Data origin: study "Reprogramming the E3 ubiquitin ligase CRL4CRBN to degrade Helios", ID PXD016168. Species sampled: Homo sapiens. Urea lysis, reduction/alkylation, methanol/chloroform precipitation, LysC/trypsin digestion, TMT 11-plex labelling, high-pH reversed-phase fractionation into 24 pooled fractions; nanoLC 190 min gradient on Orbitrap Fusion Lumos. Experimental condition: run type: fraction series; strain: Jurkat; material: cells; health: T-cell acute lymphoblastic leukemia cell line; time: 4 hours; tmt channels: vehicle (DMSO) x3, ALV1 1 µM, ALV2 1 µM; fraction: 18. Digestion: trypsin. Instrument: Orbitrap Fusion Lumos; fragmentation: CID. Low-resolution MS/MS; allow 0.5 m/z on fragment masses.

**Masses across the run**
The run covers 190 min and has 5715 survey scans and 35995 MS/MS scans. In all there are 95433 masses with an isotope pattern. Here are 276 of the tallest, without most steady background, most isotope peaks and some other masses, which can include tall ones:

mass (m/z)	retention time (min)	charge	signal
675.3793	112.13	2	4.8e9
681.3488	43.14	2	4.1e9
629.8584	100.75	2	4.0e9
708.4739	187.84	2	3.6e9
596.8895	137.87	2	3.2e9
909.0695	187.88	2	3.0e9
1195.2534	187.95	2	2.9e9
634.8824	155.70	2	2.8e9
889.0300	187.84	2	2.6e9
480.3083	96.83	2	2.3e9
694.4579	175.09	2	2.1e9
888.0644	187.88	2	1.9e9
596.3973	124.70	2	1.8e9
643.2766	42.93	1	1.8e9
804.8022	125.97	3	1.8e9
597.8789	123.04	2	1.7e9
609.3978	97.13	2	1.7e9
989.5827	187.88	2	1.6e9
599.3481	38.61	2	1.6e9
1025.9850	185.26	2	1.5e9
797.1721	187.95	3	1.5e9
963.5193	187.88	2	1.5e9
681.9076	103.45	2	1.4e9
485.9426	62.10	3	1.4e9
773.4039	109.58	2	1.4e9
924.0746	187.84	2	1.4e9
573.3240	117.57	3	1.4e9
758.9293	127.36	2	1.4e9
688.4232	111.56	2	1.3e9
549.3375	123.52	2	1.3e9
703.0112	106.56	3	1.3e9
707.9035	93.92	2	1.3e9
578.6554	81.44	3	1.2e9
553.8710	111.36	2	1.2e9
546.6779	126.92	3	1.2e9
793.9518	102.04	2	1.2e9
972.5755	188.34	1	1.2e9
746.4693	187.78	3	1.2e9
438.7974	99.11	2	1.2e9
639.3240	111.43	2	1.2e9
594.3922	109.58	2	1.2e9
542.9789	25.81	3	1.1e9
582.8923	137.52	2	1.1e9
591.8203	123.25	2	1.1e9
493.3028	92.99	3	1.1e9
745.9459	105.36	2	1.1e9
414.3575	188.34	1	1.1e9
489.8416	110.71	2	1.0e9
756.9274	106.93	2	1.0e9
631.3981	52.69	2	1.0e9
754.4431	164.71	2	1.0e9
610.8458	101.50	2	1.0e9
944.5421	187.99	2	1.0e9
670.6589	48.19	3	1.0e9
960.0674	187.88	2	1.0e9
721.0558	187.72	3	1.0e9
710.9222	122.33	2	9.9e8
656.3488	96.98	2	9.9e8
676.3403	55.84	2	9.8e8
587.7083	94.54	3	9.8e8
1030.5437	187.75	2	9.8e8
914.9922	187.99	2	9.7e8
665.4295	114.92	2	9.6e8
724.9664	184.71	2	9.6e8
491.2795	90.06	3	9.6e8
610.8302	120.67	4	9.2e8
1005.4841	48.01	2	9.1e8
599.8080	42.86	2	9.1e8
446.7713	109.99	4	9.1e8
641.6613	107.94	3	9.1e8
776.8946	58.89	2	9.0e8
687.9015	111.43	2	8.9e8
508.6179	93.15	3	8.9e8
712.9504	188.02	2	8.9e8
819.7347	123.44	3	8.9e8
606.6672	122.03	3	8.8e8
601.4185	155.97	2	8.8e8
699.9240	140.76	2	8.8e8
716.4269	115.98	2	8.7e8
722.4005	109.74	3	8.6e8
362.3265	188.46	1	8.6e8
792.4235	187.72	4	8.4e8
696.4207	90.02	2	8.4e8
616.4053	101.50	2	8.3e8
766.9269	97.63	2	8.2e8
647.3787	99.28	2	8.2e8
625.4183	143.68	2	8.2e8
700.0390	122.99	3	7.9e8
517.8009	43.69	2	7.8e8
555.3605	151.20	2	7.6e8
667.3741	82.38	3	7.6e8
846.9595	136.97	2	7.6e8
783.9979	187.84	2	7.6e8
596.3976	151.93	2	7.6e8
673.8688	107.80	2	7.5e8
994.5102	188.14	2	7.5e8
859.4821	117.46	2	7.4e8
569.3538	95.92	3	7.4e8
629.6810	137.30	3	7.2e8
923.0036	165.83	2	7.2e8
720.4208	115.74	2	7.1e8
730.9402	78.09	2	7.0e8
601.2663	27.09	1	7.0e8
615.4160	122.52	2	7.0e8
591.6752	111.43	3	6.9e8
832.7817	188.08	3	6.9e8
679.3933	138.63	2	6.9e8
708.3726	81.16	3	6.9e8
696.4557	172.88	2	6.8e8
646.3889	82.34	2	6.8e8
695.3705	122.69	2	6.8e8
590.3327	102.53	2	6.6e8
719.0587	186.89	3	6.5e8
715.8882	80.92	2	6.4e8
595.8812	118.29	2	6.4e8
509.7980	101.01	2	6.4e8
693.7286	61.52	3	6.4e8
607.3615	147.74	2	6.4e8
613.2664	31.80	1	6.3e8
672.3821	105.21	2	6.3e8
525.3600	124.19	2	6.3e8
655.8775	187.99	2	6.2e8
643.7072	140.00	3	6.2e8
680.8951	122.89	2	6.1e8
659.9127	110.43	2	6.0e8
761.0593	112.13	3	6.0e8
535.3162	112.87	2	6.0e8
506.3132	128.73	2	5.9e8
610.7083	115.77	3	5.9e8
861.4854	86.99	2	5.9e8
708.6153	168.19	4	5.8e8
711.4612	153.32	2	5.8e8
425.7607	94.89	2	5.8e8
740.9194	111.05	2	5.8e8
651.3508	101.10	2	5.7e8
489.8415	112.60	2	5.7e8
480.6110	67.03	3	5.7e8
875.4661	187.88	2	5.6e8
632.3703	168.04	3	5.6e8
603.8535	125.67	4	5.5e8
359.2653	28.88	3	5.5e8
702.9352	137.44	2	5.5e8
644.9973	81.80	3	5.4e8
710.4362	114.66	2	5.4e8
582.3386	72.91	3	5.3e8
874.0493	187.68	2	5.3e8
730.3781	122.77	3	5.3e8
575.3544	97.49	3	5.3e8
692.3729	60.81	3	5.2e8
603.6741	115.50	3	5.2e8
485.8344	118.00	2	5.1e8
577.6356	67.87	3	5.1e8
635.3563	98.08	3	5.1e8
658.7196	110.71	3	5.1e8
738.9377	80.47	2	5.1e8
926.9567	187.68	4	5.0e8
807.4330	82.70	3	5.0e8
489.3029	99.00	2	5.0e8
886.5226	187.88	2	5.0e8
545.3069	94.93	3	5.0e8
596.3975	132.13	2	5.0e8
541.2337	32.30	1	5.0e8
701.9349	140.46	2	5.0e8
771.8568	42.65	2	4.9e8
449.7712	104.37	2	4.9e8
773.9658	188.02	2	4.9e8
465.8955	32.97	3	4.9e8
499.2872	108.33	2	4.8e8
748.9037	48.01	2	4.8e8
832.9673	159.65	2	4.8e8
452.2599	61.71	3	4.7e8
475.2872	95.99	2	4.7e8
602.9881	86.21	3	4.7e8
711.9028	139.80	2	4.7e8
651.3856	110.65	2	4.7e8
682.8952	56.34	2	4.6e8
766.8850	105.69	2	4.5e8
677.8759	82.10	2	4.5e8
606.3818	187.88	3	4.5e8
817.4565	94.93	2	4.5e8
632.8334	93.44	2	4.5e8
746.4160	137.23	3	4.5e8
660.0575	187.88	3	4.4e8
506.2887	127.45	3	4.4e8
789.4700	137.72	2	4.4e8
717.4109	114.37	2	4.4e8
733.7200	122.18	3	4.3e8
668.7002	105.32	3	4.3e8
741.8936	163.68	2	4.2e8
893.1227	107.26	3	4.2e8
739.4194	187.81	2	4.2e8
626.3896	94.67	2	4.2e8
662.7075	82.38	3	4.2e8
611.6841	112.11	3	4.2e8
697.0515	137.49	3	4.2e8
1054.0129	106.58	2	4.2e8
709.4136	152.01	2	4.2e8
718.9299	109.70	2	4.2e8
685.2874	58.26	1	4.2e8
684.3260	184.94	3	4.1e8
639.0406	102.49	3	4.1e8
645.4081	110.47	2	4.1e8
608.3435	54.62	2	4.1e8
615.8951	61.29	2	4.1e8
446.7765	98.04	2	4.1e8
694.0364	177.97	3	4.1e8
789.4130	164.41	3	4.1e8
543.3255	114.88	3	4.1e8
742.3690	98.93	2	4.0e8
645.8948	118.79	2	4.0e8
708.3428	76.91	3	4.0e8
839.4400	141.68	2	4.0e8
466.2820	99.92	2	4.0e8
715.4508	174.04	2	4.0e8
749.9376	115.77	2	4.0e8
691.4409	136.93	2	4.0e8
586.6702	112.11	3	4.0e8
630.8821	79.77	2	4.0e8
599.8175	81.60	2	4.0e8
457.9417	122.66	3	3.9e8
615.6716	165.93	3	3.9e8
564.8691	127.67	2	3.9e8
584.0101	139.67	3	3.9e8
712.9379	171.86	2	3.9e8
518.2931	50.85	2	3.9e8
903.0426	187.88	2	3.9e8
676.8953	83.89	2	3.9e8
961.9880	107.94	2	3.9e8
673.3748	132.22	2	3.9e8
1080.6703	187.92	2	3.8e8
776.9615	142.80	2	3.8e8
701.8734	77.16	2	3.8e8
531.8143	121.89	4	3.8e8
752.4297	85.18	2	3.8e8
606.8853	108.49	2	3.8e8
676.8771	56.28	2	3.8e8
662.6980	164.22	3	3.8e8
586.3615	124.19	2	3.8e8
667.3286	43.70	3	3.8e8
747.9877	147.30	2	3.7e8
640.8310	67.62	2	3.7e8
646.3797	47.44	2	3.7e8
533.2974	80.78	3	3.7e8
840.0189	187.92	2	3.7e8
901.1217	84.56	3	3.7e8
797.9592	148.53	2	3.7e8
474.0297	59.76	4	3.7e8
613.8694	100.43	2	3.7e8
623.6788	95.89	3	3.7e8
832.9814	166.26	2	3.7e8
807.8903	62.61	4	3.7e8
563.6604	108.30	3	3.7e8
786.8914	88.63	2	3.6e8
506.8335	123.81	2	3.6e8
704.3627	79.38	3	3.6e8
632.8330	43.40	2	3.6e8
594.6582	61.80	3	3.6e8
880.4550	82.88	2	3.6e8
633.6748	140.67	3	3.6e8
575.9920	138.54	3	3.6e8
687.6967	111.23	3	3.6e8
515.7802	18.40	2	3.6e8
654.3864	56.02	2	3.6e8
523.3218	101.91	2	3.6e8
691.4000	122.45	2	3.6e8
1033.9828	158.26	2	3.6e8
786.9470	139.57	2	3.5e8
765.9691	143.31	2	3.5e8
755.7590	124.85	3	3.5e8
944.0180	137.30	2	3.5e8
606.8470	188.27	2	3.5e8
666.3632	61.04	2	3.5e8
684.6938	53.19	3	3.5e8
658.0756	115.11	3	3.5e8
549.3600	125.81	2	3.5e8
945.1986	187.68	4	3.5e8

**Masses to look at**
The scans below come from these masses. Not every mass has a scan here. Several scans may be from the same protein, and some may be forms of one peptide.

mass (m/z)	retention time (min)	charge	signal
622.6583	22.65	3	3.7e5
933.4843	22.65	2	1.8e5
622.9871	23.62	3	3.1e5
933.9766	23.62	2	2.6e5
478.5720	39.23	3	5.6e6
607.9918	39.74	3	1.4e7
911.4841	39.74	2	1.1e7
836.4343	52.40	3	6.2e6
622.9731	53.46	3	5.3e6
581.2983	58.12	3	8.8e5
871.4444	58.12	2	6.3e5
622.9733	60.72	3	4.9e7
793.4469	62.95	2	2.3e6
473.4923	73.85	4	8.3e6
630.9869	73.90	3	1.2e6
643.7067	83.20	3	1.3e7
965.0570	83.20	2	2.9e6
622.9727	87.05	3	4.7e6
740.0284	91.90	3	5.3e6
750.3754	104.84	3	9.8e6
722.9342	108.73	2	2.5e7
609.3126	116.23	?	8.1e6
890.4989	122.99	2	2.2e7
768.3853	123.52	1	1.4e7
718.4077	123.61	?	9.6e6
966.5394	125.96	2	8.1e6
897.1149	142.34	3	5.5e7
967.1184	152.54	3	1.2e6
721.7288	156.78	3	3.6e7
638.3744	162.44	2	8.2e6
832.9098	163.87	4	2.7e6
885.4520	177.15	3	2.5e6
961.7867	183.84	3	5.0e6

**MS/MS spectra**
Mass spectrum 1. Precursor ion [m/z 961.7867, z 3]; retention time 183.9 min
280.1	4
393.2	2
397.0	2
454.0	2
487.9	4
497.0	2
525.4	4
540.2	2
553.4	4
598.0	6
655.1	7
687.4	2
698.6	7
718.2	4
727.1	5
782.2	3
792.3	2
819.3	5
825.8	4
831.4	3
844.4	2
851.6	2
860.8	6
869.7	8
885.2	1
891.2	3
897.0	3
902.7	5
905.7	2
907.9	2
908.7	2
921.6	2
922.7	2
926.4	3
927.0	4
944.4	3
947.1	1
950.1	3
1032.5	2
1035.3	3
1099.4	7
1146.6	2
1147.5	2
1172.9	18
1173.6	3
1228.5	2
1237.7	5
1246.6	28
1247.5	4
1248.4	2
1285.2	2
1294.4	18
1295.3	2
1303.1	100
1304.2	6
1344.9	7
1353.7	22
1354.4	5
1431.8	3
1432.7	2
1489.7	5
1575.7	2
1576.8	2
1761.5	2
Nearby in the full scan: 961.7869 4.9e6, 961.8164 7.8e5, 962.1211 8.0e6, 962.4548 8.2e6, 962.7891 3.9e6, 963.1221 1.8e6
Ions assigned: 280.1 is y2 +TC[Carbamidomethyl], 393.2 is y3 +I, 540.2 is y4 +F, 687.4 is y5 +F, 1032.5 is y8 +GC[Carbamidomethyl]Q, 1146.6 is y9 +N, 1431.8 is y12 +PST, 1575.7 is y14 +SG, 525.4 is b3 +[TMT6plex]-HSA, 397.0 is b6(2+) +PGL, 905.7 is b7 +L, 598.0 is b10(2+) +SMA, 655.1 is b11(2+) +N, 698.6 is b12(2+) +S, 727.1 is b13(2+) +G, 819.3 is b15(2+) +PS, 869.7 is b16(2+) +T, 926.4 is b17(2+) +N, 1035.3 is b19(2+) +GC[Carbamidomethyl], 1172.9 is b21(2+) +QF, 1246.6 is b22(2+) +F, 1294.4 is b23-NH3(2+), 1432.7 is y12+i, 1576.8 is y14+i
Proposed peptide: [TMT6plex]-HSAPGLLSMANSGPSTNGC[Carbamidomethyl]QFFITC[Carbamidomethyl] (99%)

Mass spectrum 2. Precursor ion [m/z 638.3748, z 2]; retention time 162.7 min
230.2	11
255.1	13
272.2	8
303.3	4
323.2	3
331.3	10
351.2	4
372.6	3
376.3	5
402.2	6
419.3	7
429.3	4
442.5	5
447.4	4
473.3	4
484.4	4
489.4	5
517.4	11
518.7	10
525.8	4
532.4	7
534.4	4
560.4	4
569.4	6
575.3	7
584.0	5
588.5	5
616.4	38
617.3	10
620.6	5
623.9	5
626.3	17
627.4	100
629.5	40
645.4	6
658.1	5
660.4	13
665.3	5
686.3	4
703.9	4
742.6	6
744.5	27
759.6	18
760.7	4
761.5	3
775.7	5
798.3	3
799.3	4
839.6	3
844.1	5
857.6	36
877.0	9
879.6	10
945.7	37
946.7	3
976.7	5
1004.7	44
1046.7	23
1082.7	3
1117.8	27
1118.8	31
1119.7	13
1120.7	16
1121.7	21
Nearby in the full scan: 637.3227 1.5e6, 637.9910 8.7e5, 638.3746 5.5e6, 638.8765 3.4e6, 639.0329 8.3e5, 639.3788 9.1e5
Ions assigned: 272.2 is y2 +PR, 419.3 is y3 +F, 532.4 is y4 +L, 660.4 is y5 +Q, 759.6 is y6 +V, 945.7 is y7 +W, 473.3 is y7(2+), 331.3 is b1 +[TMT6plex]-T, 517.4 is b2 +W, 616.4 is b3 +V, 744.5 is b4 +Q, 857.6 is b5 +L, 1004.7 is b6 +F, 255.1 is y2-NH3, 402.2 is y3-NH3, 742.6 is y6-NH3, 839.6 is b5-H2O, 303.3 is a1, 489.4 is a2, 588.5 is a3, 976.7 is a6, 629.5 is precursor-H2O(2+), 617.3 is b3+i, 760.7 is y6+i, 946.7 is y7+i
Proposed peptide: [TMT6plex]-TWVQLFPR (99%)

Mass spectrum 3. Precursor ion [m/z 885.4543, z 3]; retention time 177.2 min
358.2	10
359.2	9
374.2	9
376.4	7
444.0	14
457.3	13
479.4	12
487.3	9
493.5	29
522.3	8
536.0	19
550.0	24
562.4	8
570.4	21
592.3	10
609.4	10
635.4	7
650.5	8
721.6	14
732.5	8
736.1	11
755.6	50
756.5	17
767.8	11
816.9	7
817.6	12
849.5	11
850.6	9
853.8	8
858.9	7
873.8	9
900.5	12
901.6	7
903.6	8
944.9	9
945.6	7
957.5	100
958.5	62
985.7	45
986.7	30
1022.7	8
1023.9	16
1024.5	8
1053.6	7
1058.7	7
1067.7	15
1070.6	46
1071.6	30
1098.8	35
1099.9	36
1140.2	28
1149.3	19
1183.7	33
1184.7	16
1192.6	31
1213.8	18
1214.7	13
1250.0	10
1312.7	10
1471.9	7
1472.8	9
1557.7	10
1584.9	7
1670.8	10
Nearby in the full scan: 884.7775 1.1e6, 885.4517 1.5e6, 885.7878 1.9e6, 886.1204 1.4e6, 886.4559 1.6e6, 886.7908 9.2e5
Ions assigned: 359.2 is y3 +SPR, 522.3 is y4 +Y, 609.4 is y5 +S, 900.5 is y8 +D[Dehydrated]GH, 957.5 is y9 +G, 479.4 is y9(2+), 1070.6 is y10 +L, 536.0 is y10(2+), 1183.7 is y11 +L, 1312.7 is y12 +E, 721.6 is y13(2+) +E, 1099.9 is y20(2+), 1149.3 is y21(2+) +V, 358.2 is b1 +[TMT6plex]-Q, 457.3 is b2 +V, 570.4 is b3 +L, 755.6 is b5 +GQ, 444.0 is b6(2+) +M, 985.7 is b7 +V, 493.5 is b7(2+), 1098.8 is b8 +I, 550.0 is b8(2+), 1213.8 is b9 +D, 1471.9 is b11 +EE, 1584.9 is b12 +L, 849.5 is b13(2+) +L, 1023.9 is b17(2+), 1053.6 is y10-NH3, 592.3 is y11(2+) or y5-NH3, 756.5 is b5+i, 901.6 is y8+i, 958.5 is y9+i, 986.7 is b7+i, 1071.6 is y10+i, 1184.7 is y11+i, 1214.7 is b9+i
Proposed peptide: [TMT6plex]-QVLGQMVIDEELLGD[Dehydrated]GHSYSPR (80%)

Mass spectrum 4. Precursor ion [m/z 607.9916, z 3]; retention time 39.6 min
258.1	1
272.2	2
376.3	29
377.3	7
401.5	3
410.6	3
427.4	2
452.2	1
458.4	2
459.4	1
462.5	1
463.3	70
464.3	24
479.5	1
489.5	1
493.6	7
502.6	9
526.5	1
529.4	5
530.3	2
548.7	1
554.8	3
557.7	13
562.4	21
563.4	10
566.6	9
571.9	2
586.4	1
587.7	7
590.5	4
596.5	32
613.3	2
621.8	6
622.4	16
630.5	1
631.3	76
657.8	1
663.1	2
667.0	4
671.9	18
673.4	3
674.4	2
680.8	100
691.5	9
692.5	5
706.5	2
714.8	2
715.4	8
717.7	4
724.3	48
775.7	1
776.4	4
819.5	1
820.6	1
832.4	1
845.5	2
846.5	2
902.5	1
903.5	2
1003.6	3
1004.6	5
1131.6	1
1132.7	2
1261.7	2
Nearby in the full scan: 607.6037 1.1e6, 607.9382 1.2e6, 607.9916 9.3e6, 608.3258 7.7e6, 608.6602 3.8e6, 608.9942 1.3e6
Ions assigned: 376.3 is y1 +K[TMT6plex], 463.3 is y2 +S, 562.4 is y3 +V, 691.5 is y4 +E, 410.6 is y5(2+) +Q, 458.4 is b2 +[TMT6plex]-DI, 529.4 is b3 +A, 1003.6 is b9, 502.6 is b9(2+), 631.3 is b11(2+) +QE, 680.8 is b12(2+) +V, 724.3 is b13(2+) +S, 1132.7 is y9-NH3, 557.7 is b10-H2O(2+), 621.8 is b11-H2O(2+), 566.6 is b10(2+) or y9-H2O(2+), 377.3 is y1+i, 464.3 is y2+i, 530.3 is b3+i, 563.4 is y3+i
Proposed peptide: [TMT6plex]-DIAGSGDGTQEVSK[TMT6plex] (99%)

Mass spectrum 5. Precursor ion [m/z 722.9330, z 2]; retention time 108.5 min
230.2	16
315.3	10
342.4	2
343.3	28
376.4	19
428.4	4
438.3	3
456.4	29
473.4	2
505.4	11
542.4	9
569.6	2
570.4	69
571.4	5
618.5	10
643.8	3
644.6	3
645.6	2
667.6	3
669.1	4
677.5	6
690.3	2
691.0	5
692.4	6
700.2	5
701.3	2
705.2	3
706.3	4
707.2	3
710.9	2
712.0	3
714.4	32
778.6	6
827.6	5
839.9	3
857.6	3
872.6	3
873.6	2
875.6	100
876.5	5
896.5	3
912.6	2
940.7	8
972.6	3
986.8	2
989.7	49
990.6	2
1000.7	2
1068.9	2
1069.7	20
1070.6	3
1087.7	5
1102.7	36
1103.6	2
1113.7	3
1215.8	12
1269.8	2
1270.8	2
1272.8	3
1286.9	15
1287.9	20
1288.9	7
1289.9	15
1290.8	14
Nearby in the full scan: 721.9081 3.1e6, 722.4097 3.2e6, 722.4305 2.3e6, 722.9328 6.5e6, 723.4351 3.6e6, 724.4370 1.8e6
Ions assigned: 376.4 is y1 +K[TMT6plex], 505.4 is y2 +E, 618.5 is y3 +L, 778.6 is y4 +C[Carbamidomethyl], 875.6 is y5 +P, 989.7 is y6 +N, 1102.7 is y7 +L, 343.3 is b1 +[TMT6plex]-L, 456.4 is b2 +L, 570.4 is b3 +N, 667.6 is b4 +P, 827.6 is b5 +C[Carbamidomethyl], 940.7 is b6 +L, 1069.7 is b7 +E, 857.6 is y5-H2O, 972.6 is y6-NH3, 315.3 is a1, 428.4 is a2, 542.4 is a3, 912.6 is a6, 714.4 is precursor-H2O(2+), 571.4 is b3+i, 876.5 is y5+i, 990.6 is y6+i, 1070.6 is b7+i, 1103.6 is y7+i
Proposed peptide: [TMT6plex]-LLNPC[Carbamidomethyl]LEK[TMT6plex] (99%)

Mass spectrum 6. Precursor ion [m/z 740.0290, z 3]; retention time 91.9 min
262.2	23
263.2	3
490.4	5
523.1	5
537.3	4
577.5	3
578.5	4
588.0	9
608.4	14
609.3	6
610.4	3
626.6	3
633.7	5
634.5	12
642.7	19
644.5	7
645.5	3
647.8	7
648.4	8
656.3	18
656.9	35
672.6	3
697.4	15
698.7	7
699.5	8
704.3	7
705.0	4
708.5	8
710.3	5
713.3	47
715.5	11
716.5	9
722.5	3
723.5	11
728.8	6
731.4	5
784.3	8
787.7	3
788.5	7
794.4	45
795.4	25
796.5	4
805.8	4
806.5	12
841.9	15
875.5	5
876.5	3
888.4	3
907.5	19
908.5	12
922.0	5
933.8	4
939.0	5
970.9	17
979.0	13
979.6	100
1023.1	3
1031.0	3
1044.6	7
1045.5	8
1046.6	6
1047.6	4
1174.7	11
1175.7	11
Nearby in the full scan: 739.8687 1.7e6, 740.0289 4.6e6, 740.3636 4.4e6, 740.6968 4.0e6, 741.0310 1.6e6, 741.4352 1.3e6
Ions assigned: 262.2 is y2 +SR, 537.3 is y4 +C[Carbamidomethyl]D, 608.4 is y5 +A, 794.4 is y6 +W, 907.5 is y7 +I, 1044.6 is y8 +H, 523.1 is y8(2+), 644.5 is b4, 715.5 is b5 +A, 875.5 is b6 +C[Carbamidomethyl], 1174.7 is b9 +GNQ, 588.0 is b9(2+), 656.3 is b10(2+) +H, 713.3 is b11(2+) +I, 841.9 is b13(2+) +WA, 979.0 is b15(2+) +C[Carbamidomethyl]D, 609.3 is y5+i, 645.5 is b4+i, 795.4 is y6+i, 876.5 is b6+i, 908.5 is y7+i
Proposed peptide: [TMT6plex]-LTSLAC[Carbamidomethyl]GNQHIWAC[Carbamidomethyl]DSR (99%)

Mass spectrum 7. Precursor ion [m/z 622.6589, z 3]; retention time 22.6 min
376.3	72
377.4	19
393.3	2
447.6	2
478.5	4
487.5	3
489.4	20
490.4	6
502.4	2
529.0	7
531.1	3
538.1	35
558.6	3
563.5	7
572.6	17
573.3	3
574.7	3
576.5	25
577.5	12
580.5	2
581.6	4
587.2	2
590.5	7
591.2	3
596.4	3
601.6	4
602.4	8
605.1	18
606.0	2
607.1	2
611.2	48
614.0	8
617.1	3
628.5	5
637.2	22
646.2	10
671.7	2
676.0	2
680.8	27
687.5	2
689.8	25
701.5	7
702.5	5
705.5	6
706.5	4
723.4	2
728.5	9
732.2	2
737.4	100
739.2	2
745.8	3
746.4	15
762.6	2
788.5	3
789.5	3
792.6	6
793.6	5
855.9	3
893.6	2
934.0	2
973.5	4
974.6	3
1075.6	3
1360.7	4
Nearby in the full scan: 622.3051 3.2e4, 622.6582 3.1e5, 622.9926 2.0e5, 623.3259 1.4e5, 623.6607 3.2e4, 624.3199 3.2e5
Ions assigned: 376.3 is y1 +K[TMT6plex], 489.4 is y2 +I, 576.5 is y3 +S, 705.5 is y4 +E, 792.6 is y5 +S, 893.6 is y6 +T, 701.5 is b5, 788.5 is b6 +S, 973.5 is b8 +GQ, 487.5 is b8(2+), 538.1 is b9(2+) +T, 646.2 is b11(2+) +SE, 689.8 is b12(2+) +S, 687.5 is y4-H2O, 572.6 is b10-H2O(2+), 1360.7 is b12-NH3, 602.4 is a4, 637.2 is b11-H2O(2+) or b11-NH3(2+), 680.8 is b12-H2O(2+) or b12-NH3(2+), 377.4 is y1+i, 490.4 is y2+i, 577.5 is y3+i, 974.6 is b8+i
Proposed peptide: [TMT6plex]-NDNGASGQTSESIK[TMT6plex] (99%)

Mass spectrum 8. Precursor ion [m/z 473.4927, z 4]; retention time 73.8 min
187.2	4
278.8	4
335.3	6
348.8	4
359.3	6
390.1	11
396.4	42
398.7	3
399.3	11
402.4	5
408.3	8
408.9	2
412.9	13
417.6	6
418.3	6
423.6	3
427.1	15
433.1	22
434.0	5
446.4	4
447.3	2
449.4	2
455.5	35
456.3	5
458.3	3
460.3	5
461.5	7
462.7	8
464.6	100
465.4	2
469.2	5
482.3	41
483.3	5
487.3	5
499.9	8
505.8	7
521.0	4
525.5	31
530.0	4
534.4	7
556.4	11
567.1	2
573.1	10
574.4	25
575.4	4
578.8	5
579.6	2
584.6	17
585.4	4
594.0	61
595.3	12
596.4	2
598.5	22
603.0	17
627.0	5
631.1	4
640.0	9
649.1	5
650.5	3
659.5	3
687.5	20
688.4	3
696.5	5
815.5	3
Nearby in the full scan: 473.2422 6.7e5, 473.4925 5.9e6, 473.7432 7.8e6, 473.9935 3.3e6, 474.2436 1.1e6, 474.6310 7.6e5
Ions assigned: 335.3 is y2 +C[Carbamidomethyl]R, 482.3 is y3 +F, 595.3 is y4 +L, 534.4 is y8(2+), 603.0 is y9(2+) +H, 359.3 is b1 +[TMT6plex]-E, 487.3 is b2 +Q, 574.4 is b3 +S, 687.5 is b4 +L, 412.9 is b5(2+) +H, 530.0 is b7(2+) +SF, 598.5 is b8(2+) +H, 399.3 is b8(3+), 433.1 is b9(3+) +T, 573.1 is b12(3+) +LFC[Carbamidomethyl], 408.3 is y6-H2O(2+), 525.5 is y8-H2O(2+), 594.0 is y9-H2O(2+), 556.4 is b3-H2O, 640.0 is b9-H2O(2+), 483.3 is y3+i, 575.4 is b3+i, 596.4 is y4+i, 688.4 is b4+i
Proposed peptide: [TMT6plex]-EQSLHSFHTLFC[Carbamidomethyl]R (99%)

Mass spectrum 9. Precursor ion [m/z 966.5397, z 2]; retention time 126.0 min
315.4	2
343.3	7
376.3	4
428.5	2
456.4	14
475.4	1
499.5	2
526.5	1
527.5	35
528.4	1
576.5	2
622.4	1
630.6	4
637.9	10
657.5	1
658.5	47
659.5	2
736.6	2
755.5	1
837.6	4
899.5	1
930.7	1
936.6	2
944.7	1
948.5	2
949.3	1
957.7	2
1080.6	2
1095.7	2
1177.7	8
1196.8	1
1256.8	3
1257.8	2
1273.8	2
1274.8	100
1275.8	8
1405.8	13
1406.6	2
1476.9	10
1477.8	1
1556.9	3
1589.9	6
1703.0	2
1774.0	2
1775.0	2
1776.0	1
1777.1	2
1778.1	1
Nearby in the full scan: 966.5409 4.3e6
Ions assigned: 376.3 is y1 +K[TMT6plex], 576.5 is y3 +TV, 736.6 is y4 +C[Carbamidomethyl], 837.6 is y5 +T, 1177.7 is y8 +PNE, 1274.8 is y9 +P, 637.9 is y9(2+), 1405.8 is y10 +M, 1476.9 is y11 +A, 1589.9 is y12 +L, 343.3 is b1 +[TMT6plex]-L, 456.4 is b2 +L, 527.5 is b3 +A, 658.5 is b4 +M, 755.5 is b5 +P, 1095.7 is b8 +PNE, 1196.8 is b9 +T, 1556.9 is b12 +C[Carbamidomethyl]TV, 1256.8 is y9-H2O, 315.4 is a1, 428.5 is a2, 499.5 is a3, 630.6 is a4, 528.4 is b3+i, 659.5 is b4+i, 1275.8 is y9+i, 1406.6 is y10+i, 1477.8 is y11+i
Proposed peptide: [TMT6plex]-LLAMPPNETC[Carbamidomethyl]TVK[TMT6plex] (99%)

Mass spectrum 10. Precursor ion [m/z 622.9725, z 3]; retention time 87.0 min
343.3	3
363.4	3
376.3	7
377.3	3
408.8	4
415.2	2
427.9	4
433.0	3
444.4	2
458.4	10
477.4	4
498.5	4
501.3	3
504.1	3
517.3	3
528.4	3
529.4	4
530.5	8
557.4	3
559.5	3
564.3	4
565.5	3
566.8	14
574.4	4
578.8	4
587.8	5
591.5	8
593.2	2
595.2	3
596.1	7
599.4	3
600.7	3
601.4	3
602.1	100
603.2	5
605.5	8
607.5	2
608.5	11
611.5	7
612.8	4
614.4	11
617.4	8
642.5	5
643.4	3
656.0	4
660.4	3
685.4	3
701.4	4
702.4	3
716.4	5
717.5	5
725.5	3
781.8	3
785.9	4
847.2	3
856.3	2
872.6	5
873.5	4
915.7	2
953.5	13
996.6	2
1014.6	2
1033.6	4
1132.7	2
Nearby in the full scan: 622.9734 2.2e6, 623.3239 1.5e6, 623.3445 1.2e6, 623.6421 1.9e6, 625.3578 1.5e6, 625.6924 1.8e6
Ions assigned: 685.4 is y5, 415.2 is b2 +[TMT6plex]-NA, 528.4 is b3 +I, 642.5 is b4 +N, 872.6 is b6 +TE, 591.5 is b8(2+) +M[Oxidation]Y, 614.4 is a4, 617.4 is precursor-H2O(3+), 643.4 is b4+i
Proposed peptide: [TMT6plex]-NAINTEM[Oxidation]YHEIMR (75%); else [TMT6plex]-NAINTEMYHEIM[Oxidation]R (15%)

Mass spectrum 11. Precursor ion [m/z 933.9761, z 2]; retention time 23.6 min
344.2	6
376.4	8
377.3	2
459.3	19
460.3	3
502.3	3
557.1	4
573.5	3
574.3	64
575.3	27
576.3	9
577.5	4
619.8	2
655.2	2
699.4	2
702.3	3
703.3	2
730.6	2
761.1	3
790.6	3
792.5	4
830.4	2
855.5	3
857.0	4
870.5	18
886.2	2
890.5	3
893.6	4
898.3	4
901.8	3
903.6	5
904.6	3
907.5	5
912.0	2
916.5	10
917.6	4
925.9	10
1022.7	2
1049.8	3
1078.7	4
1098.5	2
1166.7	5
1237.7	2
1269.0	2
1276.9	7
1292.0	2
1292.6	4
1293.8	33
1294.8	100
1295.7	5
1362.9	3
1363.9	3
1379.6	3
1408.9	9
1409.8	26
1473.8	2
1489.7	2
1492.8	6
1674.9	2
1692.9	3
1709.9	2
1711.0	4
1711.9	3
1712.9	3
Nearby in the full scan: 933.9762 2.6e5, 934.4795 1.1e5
Against scan 7, the neutral mass is about 0.98 Da heavier. The peaks in common include scan 7's y1, y5 and y6.
Ions assigned: 376.4 is y1 +K[TMT6plex], 792.5 is y5, 893.6 is y6 +T, 1078.7 is y8 +GQ, 1293.8 is y11 +GAS, 1408.9 is y12 +N[Deamidated], 344.2 is b1 +[TMT6plex]-N, 459.3 is b2 +D, 574.3 is b3 +N[Deamidated], 702.3 is b5 +GA, 1473.8 is b13-H2O, 925.9 is precursor-NH3(2+), 377.3 is y1+i, 460.3 is b2+i, 575.3 is b3+i
Proposed peptide: [TMT6plex]-NDN[Deamidated]GASGQTSESIK[TMT6plex] (95%)

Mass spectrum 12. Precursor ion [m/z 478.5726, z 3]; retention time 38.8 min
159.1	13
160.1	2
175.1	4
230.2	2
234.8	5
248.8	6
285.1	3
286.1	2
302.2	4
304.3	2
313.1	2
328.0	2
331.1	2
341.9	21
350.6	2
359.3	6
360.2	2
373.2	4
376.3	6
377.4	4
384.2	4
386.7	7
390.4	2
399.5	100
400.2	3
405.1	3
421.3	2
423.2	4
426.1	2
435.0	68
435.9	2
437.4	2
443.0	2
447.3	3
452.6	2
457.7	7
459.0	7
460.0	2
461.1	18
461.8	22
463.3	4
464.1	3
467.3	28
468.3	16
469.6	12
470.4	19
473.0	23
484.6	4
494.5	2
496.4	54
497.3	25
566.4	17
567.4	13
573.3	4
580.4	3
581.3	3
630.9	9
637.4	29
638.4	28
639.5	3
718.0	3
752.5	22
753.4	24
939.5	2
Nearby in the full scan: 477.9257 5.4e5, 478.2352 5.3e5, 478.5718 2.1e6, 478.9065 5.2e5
Ions assigned: 175.1 is y1 +R, 304.3 is y2 +E, 467.3 is y3 +Y, 566.4 is y4 +V, 637.4 is y5 +A, 752.5 is y6 +D, 469.6 is y7(2+) +W, 359.3 is b1 +[TMT6plex]-E, 496.4 is b2 +H, 248.8 is b2(2+), 341.9 is b3(2+) +W, 399.5 is b4(2+) +D, 435.0 is b5(2+) +A, 473.0 is precursor-H2O(3+), 159.1 is imm(W)
Proposed peptide: [TMT6plex]-EHWDAVYER (99%)

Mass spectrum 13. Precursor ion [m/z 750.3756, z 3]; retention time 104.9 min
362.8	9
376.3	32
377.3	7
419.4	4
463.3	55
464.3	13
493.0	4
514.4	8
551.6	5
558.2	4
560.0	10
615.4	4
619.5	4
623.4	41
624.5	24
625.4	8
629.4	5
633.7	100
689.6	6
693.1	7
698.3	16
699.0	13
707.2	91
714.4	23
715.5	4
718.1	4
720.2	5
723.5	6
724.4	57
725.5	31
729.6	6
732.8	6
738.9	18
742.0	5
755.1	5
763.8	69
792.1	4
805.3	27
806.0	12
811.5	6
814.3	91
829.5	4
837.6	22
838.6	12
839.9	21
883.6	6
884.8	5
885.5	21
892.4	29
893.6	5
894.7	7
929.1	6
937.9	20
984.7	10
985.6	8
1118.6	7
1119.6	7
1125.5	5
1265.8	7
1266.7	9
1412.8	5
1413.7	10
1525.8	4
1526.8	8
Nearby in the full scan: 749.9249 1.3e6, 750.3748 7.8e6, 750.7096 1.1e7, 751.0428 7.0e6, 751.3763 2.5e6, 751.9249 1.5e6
Ions assigned: 376.3 is y1 +K[TMT6plex], 463.3 is y2 +S, 623.4 is y3 +C[Carbamidomethyl], 724.4 is y4 +T, 362.8 is y4(2+), 837.6 is y5 +I, 419.4 is y5(2+), 984.7 is y6 +F, 493.0 is y6(2+), 738.9 is y10(2+), 1118.6 is b9, 560.0 is b9(2+), 1265.8 is b10 +F, 633.7 is b10(2+), 1412.8 is b11 +F, 707.2 is b11(2+), 1525.8 is b12 +I, 763.8 is b12(2+), 814.3 is b13(2+) +T, 937.9 is b15(2+) +C[Carbamidomethyl]S, 377.3 is y1+i, 464.3 is y2+i, 725.5 is y4+i, 838.6 is y5+i
Proposed peptide: [TMT6plex]-SGPSTNGC[Carbamidomethyl]QFFITC[Carbamidomethyl]SK[TMT6plex] (99%)

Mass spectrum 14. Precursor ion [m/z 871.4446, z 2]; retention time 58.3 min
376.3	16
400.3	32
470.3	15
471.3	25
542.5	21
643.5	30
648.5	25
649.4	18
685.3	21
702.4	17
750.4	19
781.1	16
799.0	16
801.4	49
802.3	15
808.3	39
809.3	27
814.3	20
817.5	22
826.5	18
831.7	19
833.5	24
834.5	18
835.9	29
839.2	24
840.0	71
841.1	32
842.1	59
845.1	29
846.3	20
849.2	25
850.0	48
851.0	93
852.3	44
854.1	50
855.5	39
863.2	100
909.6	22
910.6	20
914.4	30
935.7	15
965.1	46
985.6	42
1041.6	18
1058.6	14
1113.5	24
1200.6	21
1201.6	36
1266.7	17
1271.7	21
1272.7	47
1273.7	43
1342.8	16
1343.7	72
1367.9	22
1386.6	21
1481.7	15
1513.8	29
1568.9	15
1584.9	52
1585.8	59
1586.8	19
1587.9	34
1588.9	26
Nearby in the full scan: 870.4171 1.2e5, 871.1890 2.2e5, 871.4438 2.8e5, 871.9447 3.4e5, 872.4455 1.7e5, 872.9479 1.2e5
Ions assigned: 376.3 is y1 +K[TMT6plex], 648.5 is y4 +GNT, 808.3 is y5 +C[Carbamidomethyl], 909.6 is y6 +T, 1200.6 is y8 +C[Carbamidomethyl]M, 1271.7 is y9 +A, 1342.8 is y10 +A, 400.3 is b2 +[TMT6plex]-GI, 471.3 is b3 +A, 542.5 is b4 +A, 702.4 is b5 +C[Carbamidomethyl], 833.5 is b6 +M
Proposed peptide: [TMT6plex]-GIAAC[Carbamidomethyl]MTC[Carbamidomethyl]GNTK[TMT6plex] (90%)

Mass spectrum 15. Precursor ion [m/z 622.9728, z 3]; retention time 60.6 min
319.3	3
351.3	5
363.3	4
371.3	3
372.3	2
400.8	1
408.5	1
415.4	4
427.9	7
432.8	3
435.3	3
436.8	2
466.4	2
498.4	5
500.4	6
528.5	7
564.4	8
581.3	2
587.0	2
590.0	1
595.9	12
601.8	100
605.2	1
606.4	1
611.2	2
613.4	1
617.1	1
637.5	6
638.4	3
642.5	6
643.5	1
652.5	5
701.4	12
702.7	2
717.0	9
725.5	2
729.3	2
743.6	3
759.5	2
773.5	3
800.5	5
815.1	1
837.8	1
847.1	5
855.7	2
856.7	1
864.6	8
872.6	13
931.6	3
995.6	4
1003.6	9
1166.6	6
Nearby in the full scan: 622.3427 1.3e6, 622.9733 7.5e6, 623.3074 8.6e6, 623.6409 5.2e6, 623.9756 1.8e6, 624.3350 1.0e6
Ions assigned: 435.3 is y3 +IM[Oxidation]R, 564.4 is y4 +E, 701.4 is y5 +H, 351.3 is y5(2+), 864.6 is y6 +Y, 432.8 is y6(2+), 995.6 is y7 +M, 498.4 is y7(2+), 415.4 is b2 +[TMT6plex]-NA, 528.5 is b3 +I, 642.5 is b4 +N, 743.6 is b5 +T, 872.6 is b6 +E, 1003.6 is b7 +M, 1166.6 is b8 +Y, 652.5 is b9(2+) +H, 717.0 is b10(2+) +E, 773.5 is b11(2+) +I, 847.1 is b12(2+) +M[Oxidation], 725.5 is b5-H2O, 427.9 is b6-H2O(2+), 500.4 is a3, 643.5 is b4+i
Proposed peptide: [TMT6plex]-NAINTEMYHEIM[Oxidation]R (99%)

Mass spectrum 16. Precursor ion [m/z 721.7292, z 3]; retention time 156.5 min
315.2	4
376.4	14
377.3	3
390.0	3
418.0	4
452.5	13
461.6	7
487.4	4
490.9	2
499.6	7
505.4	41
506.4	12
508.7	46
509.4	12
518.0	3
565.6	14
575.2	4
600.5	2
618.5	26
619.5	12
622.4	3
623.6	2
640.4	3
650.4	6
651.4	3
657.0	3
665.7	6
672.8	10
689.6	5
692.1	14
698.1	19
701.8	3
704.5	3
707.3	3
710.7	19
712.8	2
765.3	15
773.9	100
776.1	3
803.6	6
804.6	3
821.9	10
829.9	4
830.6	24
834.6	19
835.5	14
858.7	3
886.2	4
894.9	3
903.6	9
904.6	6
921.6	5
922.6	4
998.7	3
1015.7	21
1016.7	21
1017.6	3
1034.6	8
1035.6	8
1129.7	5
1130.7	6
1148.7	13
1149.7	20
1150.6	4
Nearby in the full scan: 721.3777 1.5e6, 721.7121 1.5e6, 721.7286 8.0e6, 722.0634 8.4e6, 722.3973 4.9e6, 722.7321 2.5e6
Ions assigned: 376.4 is y1 +K[TMT6plex], 505.4 is y2 +E, 618.5 is y3 +I, 689.6 is y4 +A, 803.6 is y5 +N, 1015.7 is y7 +PD, 1129.7 is y8 +N, 565.6 is y8(2+), 665.7 is y10(2+) +SL, 650.4 is b4, 834.6 is b6 +AI, 921.6 is b7 +S, 1034.6 is b8 +L, 518.0 is b8(2+), 1148.7 is b9 +N, 487.4 is y2-H2O, 600.5 is y3-H2O, 903.6 is b7-H2O, 1016.7 is b8-H2O, 1130.7 is b9-H2O, 508.7 is y7(2+) or b8-H2O(2+), 377.3 is y1+i, 506.4 is y2+i, 619.5 is y3+i, 651.4 is b4+i, 804.6 is y5+i, 904.6 is b7-H2O+i, 1017.6 is b8-H2O+i
Proposed peptide: [TMT6plex]-GTFDAISLNPDNAIEK[TMT6plex] (99%)

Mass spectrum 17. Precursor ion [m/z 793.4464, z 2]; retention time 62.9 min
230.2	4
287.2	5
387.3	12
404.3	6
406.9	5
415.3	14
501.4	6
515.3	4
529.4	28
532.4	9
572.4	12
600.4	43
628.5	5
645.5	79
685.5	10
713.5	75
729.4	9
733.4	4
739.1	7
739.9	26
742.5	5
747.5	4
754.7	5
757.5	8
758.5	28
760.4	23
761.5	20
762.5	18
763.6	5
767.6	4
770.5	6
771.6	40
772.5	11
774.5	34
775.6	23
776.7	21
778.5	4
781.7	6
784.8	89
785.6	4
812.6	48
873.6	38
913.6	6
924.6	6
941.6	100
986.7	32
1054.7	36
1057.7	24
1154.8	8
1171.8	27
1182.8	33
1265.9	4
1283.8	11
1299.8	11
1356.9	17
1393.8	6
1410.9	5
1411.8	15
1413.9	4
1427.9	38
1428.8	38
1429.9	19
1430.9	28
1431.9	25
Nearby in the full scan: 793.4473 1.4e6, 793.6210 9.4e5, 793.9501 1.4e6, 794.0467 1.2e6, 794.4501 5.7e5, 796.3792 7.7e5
Ions assigned: 404.3 is y3 +TQR, 532.4 is y4 +Q, 645.5 is y5 +L, 774.5 is y6 +E, 873.6 is y7 +V, 986.7 is y8 +L, 1057.7 is y9 +A, 1171.8 is y10 +N, 1299.8 is y11 +Q, 287.2 is b1 +[TMT6plex]-G, 415.3 is b2 +Q, 529.4 is b3 +N, 600.4 is b4 +A, 713.5 is b5 +L, 812.6 is b6 +V, 941.6 is b7 +E, 1054.7 is b8 +L, 1182.8 is b9 +Q, 1283.8 is b10 +T, 1411.8 is b11 +Q, 515.3 is y4-NH3, 628.5 is y5-NH3, 757.5 is y6-NH3, 924.6 is b7-NH3, 1265.9 is b10-H2O, 1393.8 is b11-H2O, 501.4 is a3, 572.4 is a4, 685.5 is a5, 913.6 is a7, 387.3 is a2 or y3-NH3, 784.8 is precursor-H2O(2+)
Proposed peptide: [TMT6plex]-GQNALVELQTQR (99%)

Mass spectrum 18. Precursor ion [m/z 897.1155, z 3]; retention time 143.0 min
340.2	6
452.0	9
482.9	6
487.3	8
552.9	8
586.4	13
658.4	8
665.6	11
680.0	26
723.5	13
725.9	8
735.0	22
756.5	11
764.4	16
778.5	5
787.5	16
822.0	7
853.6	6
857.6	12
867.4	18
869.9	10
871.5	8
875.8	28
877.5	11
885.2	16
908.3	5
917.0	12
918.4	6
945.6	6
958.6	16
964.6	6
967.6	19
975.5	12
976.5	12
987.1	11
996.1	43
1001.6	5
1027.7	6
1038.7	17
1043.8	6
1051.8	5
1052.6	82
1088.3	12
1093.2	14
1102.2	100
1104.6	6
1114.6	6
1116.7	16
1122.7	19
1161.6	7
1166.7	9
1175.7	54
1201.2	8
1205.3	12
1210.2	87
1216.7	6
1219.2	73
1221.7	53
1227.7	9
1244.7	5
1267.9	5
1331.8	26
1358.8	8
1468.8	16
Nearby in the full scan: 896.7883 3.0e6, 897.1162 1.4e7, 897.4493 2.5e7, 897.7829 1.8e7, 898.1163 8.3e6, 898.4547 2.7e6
Ions assigned: 918.4 is y8, 975.5 is y9 +G, 1088.3 is y10 +L, 487.3 is y13(3+) +EEL, 967.6 is y17(2+), 1116.7 is y20(2+) +LGQ, 1001.6 is b7, 1114.6 is b8 +I, 1358.8 is b10 +DE, 680.0 is b10(2+), 857.6 is b13(2+) +ELL, 958.6 is y17-H2O(2+) or y9-NH3
Proposed peptide: [TMT6plex]-QVLGQM[Oxidation]VIDEELLGDGHSYSPR picked at isotope +1 (35%)

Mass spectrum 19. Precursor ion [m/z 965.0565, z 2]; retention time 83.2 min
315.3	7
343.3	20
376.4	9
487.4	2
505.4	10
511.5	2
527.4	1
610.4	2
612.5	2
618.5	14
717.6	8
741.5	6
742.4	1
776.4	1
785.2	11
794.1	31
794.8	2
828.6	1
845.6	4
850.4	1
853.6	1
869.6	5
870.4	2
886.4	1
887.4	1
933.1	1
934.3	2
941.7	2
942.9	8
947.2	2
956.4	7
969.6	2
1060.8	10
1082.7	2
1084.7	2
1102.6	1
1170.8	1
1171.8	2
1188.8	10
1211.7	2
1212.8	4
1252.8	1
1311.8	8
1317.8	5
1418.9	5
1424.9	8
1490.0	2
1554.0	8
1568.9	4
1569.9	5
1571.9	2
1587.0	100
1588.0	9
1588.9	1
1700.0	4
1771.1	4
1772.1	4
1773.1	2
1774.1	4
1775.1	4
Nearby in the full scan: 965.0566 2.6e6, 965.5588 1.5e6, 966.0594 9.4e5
Ions assigned: 376.4 is y1 +K[TMT6plex], 505.4 is y2 +E, 618.5 is y3 +I, 717.6 is y4 +V, 845.6 is y5 +Q, 1060.8 is y7 +TN, 1188.8 is y8 +Q, 1317.8 is y9 +E, 1418.9 is y10 +T, 1587.0 is y12 +PA, 794.1 is y12(2+), 343.3 is b1 +[TMT6plex]-I, 511.5 is b3 +PA, 612.5 is b4 +T, 741.5 is b5 +E, 869.6 is b6 +Q, 1084.7 is b8 +TN, 1212.8 is b9 +Q, 1311.8 is b10 +V, 1424.9 is b11 +I, 1554.0 is b12 +E, 1170.8 is y8-H2O, 1568.9 is y12-H2O, 1569.9 is y12-NH3, 785.2 is y12-H2O(2+), 315.3 is a1, 742.4 is b5+i, 870.4 is b6+i, 1588.0 is y12+i
Proposed peptide: [TMT6plex]-IPATEQTNQVIEK[TMT6plex] (99%)

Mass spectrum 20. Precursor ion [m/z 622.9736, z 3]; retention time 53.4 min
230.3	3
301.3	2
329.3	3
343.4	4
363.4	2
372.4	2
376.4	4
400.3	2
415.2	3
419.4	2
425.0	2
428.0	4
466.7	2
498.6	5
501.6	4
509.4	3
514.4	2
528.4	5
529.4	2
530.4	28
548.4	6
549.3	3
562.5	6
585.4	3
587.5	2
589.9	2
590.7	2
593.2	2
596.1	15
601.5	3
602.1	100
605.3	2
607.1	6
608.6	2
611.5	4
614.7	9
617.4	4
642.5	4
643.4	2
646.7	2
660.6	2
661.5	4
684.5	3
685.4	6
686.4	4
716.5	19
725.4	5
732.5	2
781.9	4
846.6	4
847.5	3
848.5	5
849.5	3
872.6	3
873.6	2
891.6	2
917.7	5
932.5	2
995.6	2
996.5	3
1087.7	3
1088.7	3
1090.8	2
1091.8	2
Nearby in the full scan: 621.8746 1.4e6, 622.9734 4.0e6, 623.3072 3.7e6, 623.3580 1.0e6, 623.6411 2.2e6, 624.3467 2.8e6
Same precursor as scan 15, but 7 min earlier. A modification may sit on another residue here, which would move the fragments between the two sites. Recurring here: that scan's b2, b3, b4, b6 and y7.
Ions assigned: 419.4 is y3 +IMR, 548.4 is y4 +E, 685.4 is y5 +H, 848.5 is y6 +Y, 995.6 is y7 +M[Oxidation], 415.2 is b2 +[TMT6plex]-NA, 528.4 is b3 +I, 642.5 is b4 +N, 872.6 is b6 +TE, 530.4 is y4-H2O, 529.4 is b3+i, 549.3 is y4+i, 849.5 is y6+i
Proposed peptide: [TMT6plex]-NAINTEM[Oxidation]YHEIMR (99%)

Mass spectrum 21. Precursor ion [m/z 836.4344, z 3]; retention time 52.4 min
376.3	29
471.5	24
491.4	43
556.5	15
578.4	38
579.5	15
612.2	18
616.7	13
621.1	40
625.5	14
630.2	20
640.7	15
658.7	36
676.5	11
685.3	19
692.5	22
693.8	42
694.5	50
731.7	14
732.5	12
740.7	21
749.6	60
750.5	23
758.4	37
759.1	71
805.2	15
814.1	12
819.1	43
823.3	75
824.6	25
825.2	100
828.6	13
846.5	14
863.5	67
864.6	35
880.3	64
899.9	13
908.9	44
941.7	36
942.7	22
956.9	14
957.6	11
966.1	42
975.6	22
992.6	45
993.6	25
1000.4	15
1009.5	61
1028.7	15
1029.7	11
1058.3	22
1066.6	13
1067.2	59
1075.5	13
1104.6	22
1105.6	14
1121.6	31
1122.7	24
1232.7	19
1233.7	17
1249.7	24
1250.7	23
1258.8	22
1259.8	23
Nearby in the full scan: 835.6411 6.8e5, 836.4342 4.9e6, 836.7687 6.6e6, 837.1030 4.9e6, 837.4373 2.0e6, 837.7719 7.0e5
Ions assigned: 376.3 is y1 +K[TMT6plex], 491.4 is y2 +D, 578.4 is y3 +S, 692.5 is y4 +N, 749.6 is y5 +G, 863.5 is y6 +N, 992.6 is y7 +E, 1121.6 is y8 +E, 1249.7 is y10 +GA, 625.5 is y10(2+), 740.7 is y12(2+) +TE, 1075.5 is y18(2+), 828.6 is b5, 941.7 is b6 +L, 1028.7 is b7 +S, 1258.8 is b9 +TE, 630.2 is b9(2+), 658.7 is b10(2+) +G, 693.8 is b11(2+) +A, 758.4 is b12(2+) +E, 823.3 is b13(2+) +E, 880.3 is b14(2+) +N, 908.9 is b15(2+) +G, 846.5 is y6-NH3, 1104.6 is y8-NH3, 1232.7 is y10-NH3, 814.1 is b13-H2O(2+), 471.5 is b2 or b6(2+), 1066.6 is b18(2+) or y18-H2O(2+), 579.5 is y3+i, 750.5 is y5+i, 864.6 is y6+i, 942.7 is b6+i, 993.6 is y7+i, 1029.7 is b7+i, 1105.6 is y8-NH3+i, 1122.7 is y8+i, 1233.7 is y10-NH3+i, 1250.7 is y10+i
Proposed peptide: K[TMT6plex]LEEVLSTEGAEENGNSDK[TMT6plex] (60%); else [TMT6plex]-KLEEVLSTEGAEENGNSDK[TMT6plex] (35%)

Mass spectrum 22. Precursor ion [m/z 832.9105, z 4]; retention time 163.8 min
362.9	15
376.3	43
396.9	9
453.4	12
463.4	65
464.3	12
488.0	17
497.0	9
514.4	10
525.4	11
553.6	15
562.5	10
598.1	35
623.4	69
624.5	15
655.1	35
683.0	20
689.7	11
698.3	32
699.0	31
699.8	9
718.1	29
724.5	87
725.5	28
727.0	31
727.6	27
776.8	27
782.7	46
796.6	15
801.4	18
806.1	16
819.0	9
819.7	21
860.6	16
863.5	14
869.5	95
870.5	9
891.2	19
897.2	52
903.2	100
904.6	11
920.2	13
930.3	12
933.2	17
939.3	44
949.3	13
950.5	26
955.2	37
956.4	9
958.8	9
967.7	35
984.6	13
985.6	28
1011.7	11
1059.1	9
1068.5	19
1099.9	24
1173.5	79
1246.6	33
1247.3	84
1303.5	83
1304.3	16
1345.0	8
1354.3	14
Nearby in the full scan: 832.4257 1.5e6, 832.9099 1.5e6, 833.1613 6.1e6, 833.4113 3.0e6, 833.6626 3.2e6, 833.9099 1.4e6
Relative to scan 1, this peptide measures about 445.27 Da heavier. The peaks in common include scan 1's b6(2+), b10(2+), b11(2+), b12(2+), b13(2+), b15(2+), b16(2+) and b22(2+).
Ions assigned: 376.3 is y1 +K[TMT6plex], 463.4 is y2 +S, 623.4 is y3 +C[Carbamidomethyl], 724.5 is y4 +T, 362.9 is y4(2+), 984.6 is y6 +FI, 796.6 is y11(2+), 939.3 is y14(2+) +PST, 967.7 is y15(2+) +G, 1068.5 is y17(2+) +NS, 525.4 is b3 +[TMT6plex]-HSA, 396.9 is b6(2+) +PGL, 453.4 is b7(2+) +L, 497.0 is b8(2+) +S, 562.5 is b9(2+) +M, 598.1 is b10(2+) +A, 655.1 is b11(2+) +N, 698.3 is b12(2+) +S, 727.0 is b13(2+) +G, 819.0 is b15(2+) +PS, 869.5 is b16(2+) +T, 1099.9 is b20(2+), 1173.5 is b21(2+) +F, 1246.6 is b22(2+) +F, 1303.5 is b23(2+) +I, 718.1 is b13-H2O(2+), 860.6 is b16-H2O(2+), 464.3 is y2+i, 624.5 is y3+i, 725.5 is y4+i
Proposed peptide: [TMT6plex]-HSAPGLLSMANSGPSTN[Deamidated]GC[Carbamidomethyl]QFFITC[Carbamidomethyl]SK[TMT6plex] (80%); else [TMT6plex]-HSAPGLLSMANSGPSTNGC[Carbamidomethyl]Q[Deamidated]FFITC[Carbamidomethyl]SK[TMT6plex] (10%)

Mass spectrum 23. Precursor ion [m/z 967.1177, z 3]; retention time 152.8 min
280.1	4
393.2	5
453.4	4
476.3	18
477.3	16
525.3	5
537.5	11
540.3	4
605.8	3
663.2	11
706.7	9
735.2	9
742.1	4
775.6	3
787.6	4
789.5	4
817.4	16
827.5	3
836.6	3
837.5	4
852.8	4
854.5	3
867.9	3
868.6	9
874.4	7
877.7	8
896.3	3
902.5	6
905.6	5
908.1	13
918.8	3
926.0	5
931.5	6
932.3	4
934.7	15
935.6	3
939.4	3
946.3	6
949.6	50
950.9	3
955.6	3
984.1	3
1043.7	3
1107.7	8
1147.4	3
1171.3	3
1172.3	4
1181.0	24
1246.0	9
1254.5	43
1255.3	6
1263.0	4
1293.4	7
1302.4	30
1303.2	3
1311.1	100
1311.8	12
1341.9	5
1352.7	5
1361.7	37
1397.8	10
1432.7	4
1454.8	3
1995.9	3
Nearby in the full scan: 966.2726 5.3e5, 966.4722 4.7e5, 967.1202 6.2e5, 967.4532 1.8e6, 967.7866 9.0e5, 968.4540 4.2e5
Relative to scan 1, the neutral mass is about 15.99 Da heavier. Shared peaks include that scan's b3, b7, y2, y3 and y4. Shifted by that mass, divided by the ion's charge: that scan's b10(2+) to 605.8, b11(2+) to 663.2, b12(2+) to 706.7, b13(2+) to 735.2, b17(2+) to 934.7.
Ions assigned: 280.1 is y2 +TC[Carbamidomethyl], 393.2 is y3 +I, 540.3 is y4 +F, 525.3 is b3 +[TMT6plex]-HSA, 905.6 is b7, 453.4 is b7(2+), 605.8 is b10(2+) +SM[Oxidation]A, 663.2 is b11(2+) +N, 706.7 is b12(2+) +S, 735.2 is b13(2+) +G, 934.7 is b17(2+), 1181.0 is b21(2+), 1254.5 is b22(2+) +F, 868.6 is b16-H2O(2+), 1246.0 is b22-NH3(2+), 1302.4 is b23-NH3(2+)
Proposed peptide: [TMT6plex]-HSAPGLLSM[Oxidation]ANSGPSTNGC[Carbamidomethyl]QFFITC[Carbamidomethyl] (90%)

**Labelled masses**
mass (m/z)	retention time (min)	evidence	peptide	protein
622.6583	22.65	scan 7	[TMT6plex]-NDNGASGQTSESIK[TMT6plex]	SLTM
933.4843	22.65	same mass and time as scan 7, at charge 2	[TMT6plex]-NDNGASGQTSESIK[TMT6plex]	SLTM
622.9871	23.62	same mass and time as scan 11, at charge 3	[TMT6plex]-NDN[Deamidated]GASGQTSESIK[TMT6plex]	SLTM
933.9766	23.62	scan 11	[TMT6plex]-NDN[Deamidated]GASGQTSESIK[TMT6plex]	SLTM
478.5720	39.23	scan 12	[TMT6plex]-EHWDAVYER	EEF1AKMT2
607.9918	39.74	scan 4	[TMT6plex]-DIAGSGDGTQEVSK[TMT6plex]	SLTM
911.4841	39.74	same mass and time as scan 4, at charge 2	[TMT6plex]-DIAGSGDGTQEVSK[TMT6plex]	SLTM
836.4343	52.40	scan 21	K[TMT6plex]LEEVLSTEGAEENGNSDK[TMT6plex] (site uncertain)	PPM1G
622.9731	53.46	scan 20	[TMT6plex]-NAINTEM[Oxidation]YHEIMR	ECI2
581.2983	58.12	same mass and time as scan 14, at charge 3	[TMT6plex]-GIAAC[Carbamidomethyl]MTC[Carbamidomethyl]GNTK[TMT6plex]	TRRAP
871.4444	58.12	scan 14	[TMT6plex]-GIAAC[Carbamidomethyl]MTC[Carbamidomethyl]GNTK[TMT6plex]	TRRAP
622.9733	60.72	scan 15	[TMT6plex]-NAINTEMYHEIM[Oxidation]R	ECI2
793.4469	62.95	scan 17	[TMT6plex]-GQNALVELQTQR	HBS1L
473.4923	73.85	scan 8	[TMT6plex]-EQSLHSFHTLFC[Carbamidomethyl]R	EZH2 (or a close relative)
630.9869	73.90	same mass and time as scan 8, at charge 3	[TMT6plex]-EQSLHSFHTLFC[Carbamidomethyl]R	EZH2 (or a close relative)
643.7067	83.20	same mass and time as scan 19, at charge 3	[TMT6plex]-IPATEQTNQVIEK[TMT6plex]	LNPK
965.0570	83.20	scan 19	[TMT6plex]-IPATEQTNQVIEK[TMT6plex]	LNPK
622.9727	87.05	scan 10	[TMT6plex]-NAINTEM[Oxidation]YHEIMR (site uncertain)	ECI2
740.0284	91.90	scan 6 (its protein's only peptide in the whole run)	[TMT6plex]-LTSLAC[Carbamidomethyl]GNQHIWAC[Carbamidomethyl]DSR	TECPR2 (rests on one peptide)
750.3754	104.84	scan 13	[TMT6plex]-SGPSTNGC[Carbamidomethyl]QFFITC[Carbamidomethyl]SK[TMT6plex]	PPIH
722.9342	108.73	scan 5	[TMT6plex]-LLNPC[Carbamidomethyl]LEK[TMT6plex]	TRRAP
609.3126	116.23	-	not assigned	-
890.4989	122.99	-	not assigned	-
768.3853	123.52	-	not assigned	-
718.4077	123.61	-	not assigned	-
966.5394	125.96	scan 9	[TMT6plex]-LLAMPPNETC[Carbamidomethyl]TVK[TMT6plex]	HBS1L
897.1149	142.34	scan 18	[TMT6plex]-QVLGQM[Oxidation]VIDEELLGDGHSYSPR picked at isotope +1 (only a guess)	PSMB4, if the peptide is right
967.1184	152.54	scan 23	[TMT6plex]-HSAPGLLSM[Oxidation]ANSGPSTNGC[Carbamidomethyl]QFFITC[Carbamidomethyl]	PPIH
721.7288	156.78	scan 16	[TMT6plex]-GTFDAISLNPDNAIEK[TMT6plex]	EEF1AKMT2
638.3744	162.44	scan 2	[TMT6plex]-TWVQLFPR	TRRAP
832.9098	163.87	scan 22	[TMT6plex]-HSAPGLLSMANSGPSTN[Deamidated]GC[Carbamidomethyl]QFFITC[Carbamidomethyl]SK[TMT6plex] (site uncertain)	PPIH
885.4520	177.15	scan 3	[TMT6plex]-QVLGQMVIDEELLGD[Dehydrated]GHSYSPR (uncertain)	PSMB4, if the peptide is right
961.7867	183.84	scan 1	[TMT6plex]-HSAPGLLSMANSGPSTNGC[Carbamidomethyl]QFFITC[Carbamidomethyl]	PPIH

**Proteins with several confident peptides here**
- Scans 1, 13, 22 and 23: 3 peptides of Peptidyl-prolyl cis-trans isomerase H (PPIH, O43447). These scans cover residues 104-130 of its 177 residues.
- Scans 2, 5 and 14: 3 peptides of Transformation/transcription domain-associated protein (TRRAP, Q9Y4A5). These scans cover residues 2196-2207, 2628-2635 and 3551-3558 of its 3859 residues.
- Scans 4, 7 and 11: 2 peptides of SAFB-like transcription modulator (SLTM, Q9NWH9). These scans cover residues 197-210 and 528-541 of its 1034 residues.
- Scans 9 and 17: 2 peptides of HBS1-like protein (HBS1L, Q9Y450). These scans cover residues 520-532 and 638-649 of its 684 residues.
- Scans 12 and 16: 2 peptides of EEF1A lysine methyltransferase 2 (EEF1AKMT2, Q5JPI9). These scans cover residues 36-44 and 154-169 of its 236 residues.